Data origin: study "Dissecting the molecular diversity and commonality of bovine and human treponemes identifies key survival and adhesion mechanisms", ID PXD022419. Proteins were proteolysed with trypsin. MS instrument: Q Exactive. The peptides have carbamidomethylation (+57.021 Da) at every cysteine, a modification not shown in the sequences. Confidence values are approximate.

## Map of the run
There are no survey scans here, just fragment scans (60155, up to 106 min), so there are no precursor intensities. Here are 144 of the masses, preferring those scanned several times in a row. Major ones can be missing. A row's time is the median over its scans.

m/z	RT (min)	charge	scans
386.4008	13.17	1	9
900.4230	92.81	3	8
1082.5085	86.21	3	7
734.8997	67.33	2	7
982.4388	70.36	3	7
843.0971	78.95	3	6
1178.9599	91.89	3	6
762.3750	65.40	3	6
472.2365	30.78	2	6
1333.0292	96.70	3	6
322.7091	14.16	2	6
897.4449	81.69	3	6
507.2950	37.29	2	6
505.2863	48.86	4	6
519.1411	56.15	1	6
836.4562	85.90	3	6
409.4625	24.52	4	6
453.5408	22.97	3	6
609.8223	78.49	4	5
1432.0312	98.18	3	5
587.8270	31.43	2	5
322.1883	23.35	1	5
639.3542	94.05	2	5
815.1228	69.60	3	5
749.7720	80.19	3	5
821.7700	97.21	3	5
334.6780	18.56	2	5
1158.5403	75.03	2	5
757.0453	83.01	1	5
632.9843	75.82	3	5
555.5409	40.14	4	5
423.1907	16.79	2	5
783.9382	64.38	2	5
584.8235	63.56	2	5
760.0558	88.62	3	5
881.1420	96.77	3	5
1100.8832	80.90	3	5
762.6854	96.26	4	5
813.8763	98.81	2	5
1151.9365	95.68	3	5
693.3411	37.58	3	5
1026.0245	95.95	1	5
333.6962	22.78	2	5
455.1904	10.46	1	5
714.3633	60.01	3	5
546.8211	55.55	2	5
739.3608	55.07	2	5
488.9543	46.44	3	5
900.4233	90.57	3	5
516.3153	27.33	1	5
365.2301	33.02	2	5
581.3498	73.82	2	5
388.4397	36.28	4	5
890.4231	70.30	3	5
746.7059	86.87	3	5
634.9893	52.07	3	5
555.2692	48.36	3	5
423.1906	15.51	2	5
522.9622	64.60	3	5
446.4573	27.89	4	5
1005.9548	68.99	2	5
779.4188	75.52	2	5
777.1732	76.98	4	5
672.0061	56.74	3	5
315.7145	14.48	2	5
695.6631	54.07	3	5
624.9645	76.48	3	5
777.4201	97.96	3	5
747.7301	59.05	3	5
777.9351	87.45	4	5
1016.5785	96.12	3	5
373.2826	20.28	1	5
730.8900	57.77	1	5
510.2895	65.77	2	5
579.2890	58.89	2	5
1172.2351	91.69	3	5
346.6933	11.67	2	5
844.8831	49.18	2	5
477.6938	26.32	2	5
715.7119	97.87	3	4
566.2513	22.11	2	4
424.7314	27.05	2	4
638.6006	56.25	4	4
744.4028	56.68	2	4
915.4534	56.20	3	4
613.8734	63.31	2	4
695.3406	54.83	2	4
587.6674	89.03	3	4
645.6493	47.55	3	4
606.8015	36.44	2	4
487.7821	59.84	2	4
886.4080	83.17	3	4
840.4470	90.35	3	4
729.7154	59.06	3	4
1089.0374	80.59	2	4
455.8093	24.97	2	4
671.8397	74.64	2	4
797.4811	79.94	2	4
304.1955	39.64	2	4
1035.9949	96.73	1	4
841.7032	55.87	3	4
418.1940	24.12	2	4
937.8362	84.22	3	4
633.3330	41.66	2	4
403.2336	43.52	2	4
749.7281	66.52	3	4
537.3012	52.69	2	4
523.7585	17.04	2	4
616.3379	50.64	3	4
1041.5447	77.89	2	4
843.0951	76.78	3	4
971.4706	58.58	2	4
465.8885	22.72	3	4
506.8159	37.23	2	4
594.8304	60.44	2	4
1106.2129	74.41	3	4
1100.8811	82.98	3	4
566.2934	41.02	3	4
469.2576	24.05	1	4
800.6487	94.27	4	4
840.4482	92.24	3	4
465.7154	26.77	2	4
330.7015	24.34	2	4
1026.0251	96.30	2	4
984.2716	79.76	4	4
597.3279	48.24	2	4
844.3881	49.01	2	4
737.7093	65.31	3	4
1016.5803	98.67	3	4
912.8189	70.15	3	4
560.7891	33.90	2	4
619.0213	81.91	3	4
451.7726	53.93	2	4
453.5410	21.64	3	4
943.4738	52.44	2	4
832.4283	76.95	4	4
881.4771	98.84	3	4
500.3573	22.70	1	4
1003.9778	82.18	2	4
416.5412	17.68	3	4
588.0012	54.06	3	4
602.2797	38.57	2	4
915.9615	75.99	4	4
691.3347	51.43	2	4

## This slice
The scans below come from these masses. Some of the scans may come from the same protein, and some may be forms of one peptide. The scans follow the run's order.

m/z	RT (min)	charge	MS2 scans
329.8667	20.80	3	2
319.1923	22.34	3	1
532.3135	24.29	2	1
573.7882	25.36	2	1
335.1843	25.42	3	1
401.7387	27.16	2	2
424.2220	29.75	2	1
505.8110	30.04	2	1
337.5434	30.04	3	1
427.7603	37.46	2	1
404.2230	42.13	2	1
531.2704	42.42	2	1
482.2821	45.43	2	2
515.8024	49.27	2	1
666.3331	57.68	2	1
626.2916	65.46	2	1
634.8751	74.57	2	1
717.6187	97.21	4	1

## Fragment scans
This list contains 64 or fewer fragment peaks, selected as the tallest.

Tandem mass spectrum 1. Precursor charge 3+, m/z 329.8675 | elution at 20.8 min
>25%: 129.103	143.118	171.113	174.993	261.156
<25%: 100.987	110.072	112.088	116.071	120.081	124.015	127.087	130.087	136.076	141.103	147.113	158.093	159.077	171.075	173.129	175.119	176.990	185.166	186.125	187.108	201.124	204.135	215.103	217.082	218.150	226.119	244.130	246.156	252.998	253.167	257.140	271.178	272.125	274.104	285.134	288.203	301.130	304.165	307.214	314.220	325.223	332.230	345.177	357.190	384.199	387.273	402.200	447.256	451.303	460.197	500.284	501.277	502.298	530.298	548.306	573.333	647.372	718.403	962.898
Leading candidate: GIVAVTDKGK (prob. 99%)
Annotated peaks: 143.118: a2; 129.103: y1-H2O; 171.113: b2; 548.306: y5; 332.230: y3; 147.113: y1; 204.135: y2; 647.372: y6; 130.087: y1-NH3; 187.108: y2-NH3; 447.256: y4; 244.130: DK internal; 530.298: y5-H2O; 314.220: y3-H2O; 201.124: VT internal; 173.129: VT-CO internal; 345.177: TDK internal; 402.200: TDKG internal; 186.125: y2-H2O; 217.082: TD internal

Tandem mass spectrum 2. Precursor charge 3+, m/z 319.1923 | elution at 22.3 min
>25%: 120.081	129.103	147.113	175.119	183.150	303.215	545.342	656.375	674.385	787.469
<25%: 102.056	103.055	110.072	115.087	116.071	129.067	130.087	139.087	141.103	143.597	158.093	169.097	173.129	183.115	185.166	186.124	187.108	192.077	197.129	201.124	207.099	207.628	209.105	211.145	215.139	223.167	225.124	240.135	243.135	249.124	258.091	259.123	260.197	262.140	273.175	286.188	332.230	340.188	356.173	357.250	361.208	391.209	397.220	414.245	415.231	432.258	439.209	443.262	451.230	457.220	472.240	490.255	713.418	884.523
Leading candidate: APIEIEKR (prob. 99%)
Annotated peaks: 674.385: y5; 303.215: y2; 175.119: y1; 545.342: y4; 787.469: y6; 656.375: y5-H2O; 884.523: y7; 102.056: imm E; 432.258: y3; 340.188: PIE internal; 141.103: a2; 286.188: y2-NH3; 158.093: y1-NH3; 414.245: y3-H2O; 273.175: y4^2; 415.231: y3-NH3; 169.097: b2; 207.628: y3-H2O^2; 143.597: y2-NH3^2

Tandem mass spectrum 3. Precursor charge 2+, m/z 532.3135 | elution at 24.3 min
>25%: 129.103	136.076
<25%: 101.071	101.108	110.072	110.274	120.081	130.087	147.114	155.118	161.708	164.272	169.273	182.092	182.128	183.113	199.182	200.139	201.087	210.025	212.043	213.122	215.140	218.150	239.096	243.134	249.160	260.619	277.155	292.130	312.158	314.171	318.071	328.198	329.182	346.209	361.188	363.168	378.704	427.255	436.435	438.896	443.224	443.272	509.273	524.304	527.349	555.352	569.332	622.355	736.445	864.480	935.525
Leading candidate: KAEILYQAK (prob. 99%)
Annotated peaks: 129.103: y1-H2O; 136.076: imm Y; 509.273: y4; 329.182: b3; 147.114: y1; 130.087: y1-NH3; 218.150: y2; 314.171: AEI internal; 555.352: b5; 292.130: YQ internal; 346.209: y3; 935.525: y8; 200.139: b2; 101.071: imm Q; 622.355: y5; 328.198: y3-H2O; 864.480: y7; 201.087: AE internal; 101.108: a1; 182.128: b2-H2O; 183.113: b2-NH3; 215.140: EI-CO internal; 312.158: b3-NH3; 277.155: LY internal; 243.134: EI internal; 363.168: YQA internal; 427.255: AEIL internal; 213.122: b4-NH3^2; 249.160: LY-CO internal

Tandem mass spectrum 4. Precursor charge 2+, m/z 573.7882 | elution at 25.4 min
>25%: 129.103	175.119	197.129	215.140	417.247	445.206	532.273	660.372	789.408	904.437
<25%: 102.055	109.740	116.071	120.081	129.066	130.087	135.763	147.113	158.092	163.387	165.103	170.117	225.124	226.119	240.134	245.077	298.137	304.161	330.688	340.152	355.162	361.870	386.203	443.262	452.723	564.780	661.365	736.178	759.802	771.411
Leading candidate: EIDEKDIER (prob. 99%)
Annotated peaks: 904.437: y7; 215.140: a2; 532.273: y4; 175.119: y1; 417.247: y3; 660.372: y5; 789.408: y6; 102.055: a1; 225.124: b2-H2O; 340.152: b3-H2O; 452.723: y7^2; 386.203: y6-H2O^2; 564.780: parent-H2O^2; 304.161: y2; 158.092: y1-NH3; 330.688: y5^2; 245.077: DE internal

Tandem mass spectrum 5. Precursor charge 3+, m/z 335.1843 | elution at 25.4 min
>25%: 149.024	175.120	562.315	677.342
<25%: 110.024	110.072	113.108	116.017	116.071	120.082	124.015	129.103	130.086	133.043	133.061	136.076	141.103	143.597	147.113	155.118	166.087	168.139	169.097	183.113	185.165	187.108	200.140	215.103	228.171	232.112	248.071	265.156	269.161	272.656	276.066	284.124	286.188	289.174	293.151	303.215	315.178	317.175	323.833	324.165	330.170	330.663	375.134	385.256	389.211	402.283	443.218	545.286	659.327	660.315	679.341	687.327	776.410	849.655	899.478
Leading candidate: NIVDCVKR (prob. 99%)
Annotated peaks: 677.342: y5; 562.315: y4; 175.120: y1; 200.140: a2; 402.283: y3; 303.215: y2; 776.410: y6; 545.286: y4-NH3; 276.066: DC internal; 133.043: imm C(cam); 286.188: y2-NH3; 187.108: VD-CO internal; 330.663: y5-NH3^2; 215.103: VD internal; 375.134: VDC internal; 660.315: y5-NH3; 330.170: y5-H2O^2; 143.597: y2-NH3^2; 385.256: y3-NH3; 228.171: VK internal; 248.071: DC-CO internal; 659.327: y5-H2O

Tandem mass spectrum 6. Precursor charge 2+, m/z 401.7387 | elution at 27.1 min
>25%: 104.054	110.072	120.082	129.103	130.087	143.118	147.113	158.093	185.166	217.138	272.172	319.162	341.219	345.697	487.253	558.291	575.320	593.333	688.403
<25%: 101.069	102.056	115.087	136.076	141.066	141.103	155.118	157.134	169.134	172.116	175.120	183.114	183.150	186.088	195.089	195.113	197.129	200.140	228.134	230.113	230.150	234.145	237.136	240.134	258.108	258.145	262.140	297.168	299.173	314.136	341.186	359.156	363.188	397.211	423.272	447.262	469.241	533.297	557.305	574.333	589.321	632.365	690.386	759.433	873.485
Relative to scan 1, the neutral mass is about 185.12 Da lighter. Recurring here: that scan's y1. Shifted by that mass: scan 1's y4 to 262.140 (y2 here), y5 to 363.188 (y3 here).
Leading candidate: GIVAVTDK (prob. 99%)
Annotated peaks: 129.103: y1-H2O; 143.118: a2; 147.113: y1; 130.087: y1-NH3; 341.219: b4; 632.365: y6; 533.297: y5; 262.140: y2; 363.188: y3; 258.145: y5-H2O^2
Likely also present: KTQEMINALQKGDK/4 at m/z 401.72, with 230.150: b2; 319.162: y3; 487.253: b4; 688.403: y6; 759.433: y7; 873.485: y8

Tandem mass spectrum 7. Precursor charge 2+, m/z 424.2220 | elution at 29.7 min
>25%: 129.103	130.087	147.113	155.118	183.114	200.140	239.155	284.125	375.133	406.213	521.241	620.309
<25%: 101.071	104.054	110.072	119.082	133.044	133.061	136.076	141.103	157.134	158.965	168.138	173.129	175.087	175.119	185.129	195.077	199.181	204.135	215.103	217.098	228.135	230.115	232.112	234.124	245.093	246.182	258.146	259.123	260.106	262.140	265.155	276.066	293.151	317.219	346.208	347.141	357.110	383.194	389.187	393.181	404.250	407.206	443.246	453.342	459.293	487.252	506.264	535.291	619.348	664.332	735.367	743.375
Relative to scan 5, this peptide measures about 156.10 Da lighter. Shifted by that mass: scan 5's y2 to 147.113 (y1 here), y3 to 246.182 (y2 here), y4 to 406.213 (y3 here), y5 to 521.241 (y4 here), y6 to 620.309 (y5 here).
Leading candidate: NIVDCVK (prob. 98%)
Annotated peaks: 200.140: a2; 620.309: y5; 147.113: y1; 129.103: y1-H2O; 521.241: y4; 375.133: VDC internal; 130.087: y1-NH3; 406.213: y3; 133.044: imm C(cam); 246.182: y2; 228.135: b2; 389.187: y3-NH3
Likely also present: IAEMSGIK/2 at m/z 424.73, with 185.129: b2; 317.219: y3; 404.250: y4; 535.291: y5; 664.332: y6

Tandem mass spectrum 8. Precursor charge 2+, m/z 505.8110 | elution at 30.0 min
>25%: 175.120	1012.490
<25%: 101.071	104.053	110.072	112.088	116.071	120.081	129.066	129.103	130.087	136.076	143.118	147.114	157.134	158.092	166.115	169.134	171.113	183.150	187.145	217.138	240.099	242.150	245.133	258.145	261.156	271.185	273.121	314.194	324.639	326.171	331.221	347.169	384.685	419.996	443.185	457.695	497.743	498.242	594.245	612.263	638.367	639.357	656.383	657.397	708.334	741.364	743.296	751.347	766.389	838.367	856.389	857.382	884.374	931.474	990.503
Leading candidate: AVAIPIDRR (prob. 98%)
Annotated peaks: 175.120: y1; 171.113: b2; 242.150: b3; 656.383: y5; 112.088: imm R-NH3; 143.118: a2; 158.092: y1-NH3; 331.221: y2; 639.357: y5-NH3; 326.171: PID internal; 314.194: y2-NH3

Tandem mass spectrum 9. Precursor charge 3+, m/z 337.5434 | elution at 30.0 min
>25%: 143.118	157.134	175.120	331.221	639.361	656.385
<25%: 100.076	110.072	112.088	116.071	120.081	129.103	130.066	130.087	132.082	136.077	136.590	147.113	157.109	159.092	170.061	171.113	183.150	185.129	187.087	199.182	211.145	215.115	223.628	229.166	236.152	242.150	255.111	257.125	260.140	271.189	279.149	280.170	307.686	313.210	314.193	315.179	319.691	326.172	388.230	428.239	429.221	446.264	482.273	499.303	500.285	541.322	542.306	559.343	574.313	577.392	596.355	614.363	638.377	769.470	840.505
The same neutral mass as scan 8, in a different charge state and at about the same time. Recurring here: scan 8's b2, b3, y1, y2 and y5.
Leading candidate: AVAIPIDRR (prob. 99%)
Annotated peaks: 656.385: y5; 143.118: a2; 331.221: y2; 175.120: y1; 157.134: AI-CO internal; 639.361: y5-NH3; 183.150: IP-CO internal; 171.113: b2; 326.172: PID internal; 638.377: y5-H2O; 840.505: y7; 542.306: y4-NH3; 112.088: imm R-NH3; 482.273: PIDR internal; 314.193: y2-NH3; 429.221: y3-NH3; 769.470: y6; 215.115: y3-NH3^2; 211.145: IP internal; 313.210: y2-H2O; 185.129: AI internal; 157.109: y1-H2O; 319.691: y5-H2O^2; 280.170: y4^2; 541.322: y4-H2O; 428.239: y3-H2O; 242.150: b3; 223.628: y3^2

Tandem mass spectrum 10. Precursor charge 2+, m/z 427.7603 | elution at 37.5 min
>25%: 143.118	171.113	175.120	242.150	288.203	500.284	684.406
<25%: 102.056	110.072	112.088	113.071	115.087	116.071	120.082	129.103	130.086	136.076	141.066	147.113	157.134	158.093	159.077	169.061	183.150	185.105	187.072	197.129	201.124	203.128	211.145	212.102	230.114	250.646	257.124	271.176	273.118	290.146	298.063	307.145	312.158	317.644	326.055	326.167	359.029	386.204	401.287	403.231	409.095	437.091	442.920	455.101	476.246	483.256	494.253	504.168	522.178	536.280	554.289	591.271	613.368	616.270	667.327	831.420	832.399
Relative to scan 8, this peptide measures about 156.10 Da lighter. Recurring here: scan 8's b2, b3 and y1. Moved by the same mass: scan 8's y5 to 500.284 (y4 here).
Leading candidate: AVAIPIDR (prob. 99%)
Annotated peaks: 175.120: y1; 500.284: y4; 171.113: b2; 143.118: a2; 684.406: y6; 242.150: b3; 183.150: IP-CO internal; 483.256: y4-NH3; 158.093: y1-NH3; 112.088: imm R-NH3; 250.646: y4^2; 613.368: y5; 290.146: y2; 403.231: y3; 211.145: IP internal; 273.118: y2-NH3; 386.204: y3-NH3

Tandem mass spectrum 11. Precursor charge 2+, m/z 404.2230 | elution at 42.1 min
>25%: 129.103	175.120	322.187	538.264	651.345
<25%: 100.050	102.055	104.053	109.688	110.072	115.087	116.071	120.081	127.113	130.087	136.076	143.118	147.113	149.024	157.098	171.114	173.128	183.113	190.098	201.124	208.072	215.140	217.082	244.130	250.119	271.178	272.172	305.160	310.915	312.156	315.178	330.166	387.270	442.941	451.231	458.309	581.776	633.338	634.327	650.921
Leading candidate: GVLSEFR (prob. 99%)
Annotated peaks: 129.103: a2; 538.264: y4; 651.345: y5; 322.187: y2; 175.120: y1; 120.081: imm F; 157.098: b2; 305.160: y2-NH3; 173.128: LS-CO internal; 451.231: y3; 201.124: LS internal; 183.113: LS-H2O internal; 633.338: y5-H2O; 634.327: y5-NH3; 312.156: LSE-H2O internal; 217.082: SE internal; 330.166: LSE internal; 102.055: imm E

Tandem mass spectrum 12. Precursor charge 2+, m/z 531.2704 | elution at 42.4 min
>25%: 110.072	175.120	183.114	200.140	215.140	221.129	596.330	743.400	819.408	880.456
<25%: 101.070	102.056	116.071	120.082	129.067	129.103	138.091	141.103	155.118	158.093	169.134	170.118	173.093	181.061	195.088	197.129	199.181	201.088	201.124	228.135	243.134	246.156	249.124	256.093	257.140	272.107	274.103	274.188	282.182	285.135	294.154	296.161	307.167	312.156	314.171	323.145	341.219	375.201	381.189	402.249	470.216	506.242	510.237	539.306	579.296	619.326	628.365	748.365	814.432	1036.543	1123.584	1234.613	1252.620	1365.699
Leading candidate: EIAEIMEAR (prob. 99%)
Annotated peaks: 215.140: a2; 819.408: y7; 175.120: y1; 619.326: y5; 506.242: y4; 246.156: y2; 243.134: b2; 102.056: a1; 748.365: y6; 158.093: y1-NH3; 375.201: y3; 314.171: b3; 296.161: b3-H2O
Likely also present: NLLESGVHFGHQVR/3 at m/z 531.62, with 228.135: b2; 274.188: y2; 341.219: b3; 402.249: y3; 539.306: y4; 596.330: y5; 743.400: y6; 880.456: y7; 1036.543: y9; 1123.584: y10; 1252.620: y11; 1365.699: y12

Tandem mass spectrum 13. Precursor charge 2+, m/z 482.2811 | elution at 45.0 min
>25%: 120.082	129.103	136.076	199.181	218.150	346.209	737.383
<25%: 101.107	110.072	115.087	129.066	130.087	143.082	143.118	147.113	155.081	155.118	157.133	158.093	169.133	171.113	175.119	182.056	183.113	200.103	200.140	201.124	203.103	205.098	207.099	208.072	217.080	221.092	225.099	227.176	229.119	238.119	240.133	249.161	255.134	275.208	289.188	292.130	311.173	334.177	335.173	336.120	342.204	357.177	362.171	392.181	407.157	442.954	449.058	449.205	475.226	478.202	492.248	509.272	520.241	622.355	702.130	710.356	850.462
Leading candidate: LLDGSIFAK (prob. 99%)
Annotated peaks: 199.181: a2; 129.103: y1-H2O; 737.383: y7; 120.082: imm F; 218.150: y2; 147.113: y1; 201.124: y2-NH3; 229.119: LD internal; 130.087: y1-NH3; 622.355: y6; 200.140: y2-H2O; 227.176: b2; 342.204: b3; 850.462: y8; 101.107: imm K

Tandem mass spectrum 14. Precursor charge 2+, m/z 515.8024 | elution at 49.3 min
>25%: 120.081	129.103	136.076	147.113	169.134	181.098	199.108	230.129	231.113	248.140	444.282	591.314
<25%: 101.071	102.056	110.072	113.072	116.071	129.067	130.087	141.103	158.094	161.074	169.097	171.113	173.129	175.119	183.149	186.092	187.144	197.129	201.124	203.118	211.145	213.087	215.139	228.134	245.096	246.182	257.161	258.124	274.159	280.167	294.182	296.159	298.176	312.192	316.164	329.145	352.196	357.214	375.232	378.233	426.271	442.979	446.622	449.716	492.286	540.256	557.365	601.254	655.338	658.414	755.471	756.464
Leading candidate: QFPTLPTVK (prob. 99%)
Annotated peaks: 120.081: imm F; 444.282: y4; 129.103: y1-H2O; 248.140: a2; 147.113: y1; 130.087: y1-NH3; 755.471: y7; 258.124: b2-H2O; 101.071: a1; 298.176: PTV internal; 246.182: y2; 426.271: y4-H2O; 280.167: PTV-H2O internal; 294.182: PTL-H2O internal; 658.414: y6; 557.365: y5; 312.192: PTL internal; 378.233: y7^2

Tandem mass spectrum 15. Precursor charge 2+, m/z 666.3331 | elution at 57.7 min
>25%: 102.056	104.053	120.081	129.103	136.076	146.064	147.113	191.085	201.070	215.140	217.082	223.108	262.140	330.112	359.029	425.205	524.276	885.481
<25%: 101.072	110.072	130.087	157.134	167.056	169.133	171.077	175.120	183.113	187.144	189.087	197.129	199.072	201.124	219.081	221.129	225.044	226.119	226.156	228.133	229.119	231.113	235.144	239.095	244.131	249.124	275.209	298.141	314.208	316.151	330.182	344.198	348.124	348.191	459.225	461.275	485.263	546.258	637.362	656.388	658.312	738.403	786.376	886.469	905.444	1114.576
Leading candidate: MSEVFTIVYDK (prob. 99%)
Annotated peaks: 120.081: imm F; 104.053: imm M; 129.103: y1-H2O; 330.112: b3-H2O; 425.205: y3; 524.276: y4; 201.070: b2-H2O; 136.076: imm Y; 262.140: y2; 102.056: imm E; 147.113: y1; 217.082: SE internal; 191.085: a2; 215.140: TI internal; 885.481: y7; 130.087: y1-NH3; 201.124: EV-CO internal; 348.124: b3; 219.081: b2; 316.151: SEV internal; 199.072: SE-H2O internal; 330.182: VFT-H2O internal; 249.124: FT internal; 738.403: y6; 189.087: SE-CO internal; 231.113: FT-H2O internal; 197.129: TI-H2O internal; 187.144: TI-CO internal; 244.131: y2-H2O; 314.208: TIV internal; 298.141: SEV-H2O internal; 221.129: FT-CO internal; 229.119: EV internal; 637.362: y5; 461.275: VFTI internal; 348.191: VFT internal

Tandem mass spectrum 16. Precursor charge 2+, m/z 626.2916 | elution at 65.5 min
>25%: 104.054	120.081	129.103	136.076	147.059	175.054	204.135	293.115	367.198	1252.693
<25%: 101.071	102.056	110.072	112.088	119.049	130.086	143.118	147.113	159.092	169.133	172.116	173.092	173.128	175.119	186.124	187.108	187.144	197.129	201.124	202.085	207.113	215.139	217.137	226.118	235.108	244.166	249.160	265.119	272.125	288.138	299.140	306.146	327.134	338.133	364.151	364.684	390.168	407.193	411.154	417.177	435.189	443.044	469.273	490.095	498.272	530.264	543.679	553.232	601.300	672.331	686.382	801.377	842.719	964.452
Leading candidate: MVGELSMGQDGK (prob. 55%)
Annotated peaks: 104.054: imm M; 129.103: y1-H2O; 204.135: y2; 130.086: y1-NH3; 147.113: y1; 530.264: b5; 288.138: b3; 102.056: imm E; 186.124: y2-H2O; 964.452: y9; 417.177: b4; 101.071: imm Q; 187.108: y2-NH3

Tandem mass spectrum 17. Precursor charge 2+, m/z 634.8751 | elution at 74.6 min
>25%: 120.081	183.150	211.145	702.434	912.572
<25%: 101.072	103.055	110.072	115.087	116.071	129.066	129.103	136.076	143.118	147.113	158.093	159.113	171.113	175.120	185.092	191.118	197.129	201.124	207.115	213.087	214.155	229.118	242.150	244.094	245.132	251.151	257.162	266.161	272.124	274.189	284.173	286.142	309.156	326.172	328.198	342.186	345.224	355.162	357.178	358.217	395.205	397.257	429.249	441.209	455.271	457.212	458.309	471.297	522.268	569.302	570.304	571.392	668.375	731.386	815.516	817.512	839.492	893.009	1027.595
Leading candidate: AGLDPLMILAVR (prob. 99%)
Annotated peaks: 912.572: y8; 702.434: y6; 183.150: PL-CO internal; 211.145: PL internal; 571.392: y5; 815.516: y7; 175.120: y1; 1027.595: y9; 458.309: y4; 286.142: GLD internal; 242.150: b3; 143.118: GL-CO internal; 171.113: GL internal; 342.186: PLM internal; 229.118: LD internal; 326.172: LDP internal; 345.224: y3; 129.066: b2; 257.162: y2-NH3; 357.178: b4; 455.271: PLMI internal; 245.132: LM internal; 185.092: DP-CO internal; 201.124: LD-CO internal; 358.217: LMI internal; 274.189: y2; 328.198: y3-NH3; 214.155: a3; 101.072: a2; 213.087: DP internal; 457.212: DPLM internal; 158.093: y1-NH3
Likely also present: FAPIFSVADLGIVGDLHK/3 at m/z 633.69, with 147.113: y1; 284.173: y2; 397.257: y3; 429.249: b4; 569.302: y5; 668.375: y6

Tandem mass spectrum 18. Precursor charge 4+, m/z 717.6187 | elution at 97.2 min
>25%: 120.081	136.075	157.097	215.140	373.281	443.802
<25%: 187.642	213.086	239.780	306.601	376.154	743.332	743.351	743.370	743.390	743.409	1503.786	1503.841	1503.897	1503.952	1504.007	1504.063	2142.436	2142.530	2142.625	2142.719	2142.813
Leading candidate: unknown

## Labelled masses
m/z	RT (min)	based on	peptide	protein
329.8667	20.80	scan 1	GIVAVTDKGK	ftsA
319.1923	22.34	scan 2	APIEIEKR	ftsA
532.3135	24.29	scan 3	KAEILYQAK	Polyphenol oxidase family protein (A0A0B7GXG0)
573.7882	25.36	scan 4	EIDEKDIER	ftsA
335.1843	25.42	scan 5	NIVDCVKR	ftsA
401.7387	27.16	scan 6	GIVAVTDK	ftsA
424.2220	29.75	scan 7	NIVDCVK	ftsA
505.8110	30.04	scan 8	AVAIPIDRR	ftsA
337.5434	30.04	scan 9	AVAIPIDRR	ftsA
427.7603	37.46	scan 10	AVAIPIDR	ftsA
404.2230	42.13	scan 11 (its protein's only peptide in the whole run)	GVLSEFR	Phosphatidate cytidylyltransferase (A0AAE6IWP1) (rests on one peptide)
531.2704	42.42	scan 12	EIAEIMEAR	ftsA
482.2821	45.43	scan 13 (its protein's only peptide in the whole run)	LLDGSIFAK	CvpA (S6A239) (rests on one peptide)
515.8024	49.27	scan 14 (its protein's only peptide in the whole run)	QFPTLPTVK	livH (rests on one peptide)
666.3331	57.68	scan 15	MSEVFTIVYDK	ftsA
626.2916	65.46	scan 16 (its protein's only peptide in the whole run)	MVGELSMGQDGK (uncertain)	Methyl-accepting chemotaxis sensory transducer with Cache sensor (A0A1I3M9X3), if the peptide is right (rests on one peptide)
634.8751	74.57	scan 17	AGLDPLMILAVR	Polyphenol oxidase family protein (A0A0B7GXG0)
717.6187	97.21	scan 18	no label	-

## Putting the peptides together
- Scans 1, 2, 4, 5, 6, 7, 8, 9, 10, 12 and 15: 10 peptides of Cell division protein FtsA (ftsA, A0A0B7GTF3, Treponema phagedenis). These scans cover residues 90-99, 103-111, 118-126, 170-177 and 284-311 of its 412 residues.
- Scans 3 and 17: 2 peptides of Polyphenol oxidase family protein (FUT82_12865, A0A0B7GXG0, Treponema phagedenis). These scans cover residues 48-59 and 132-140 of its 256 residues.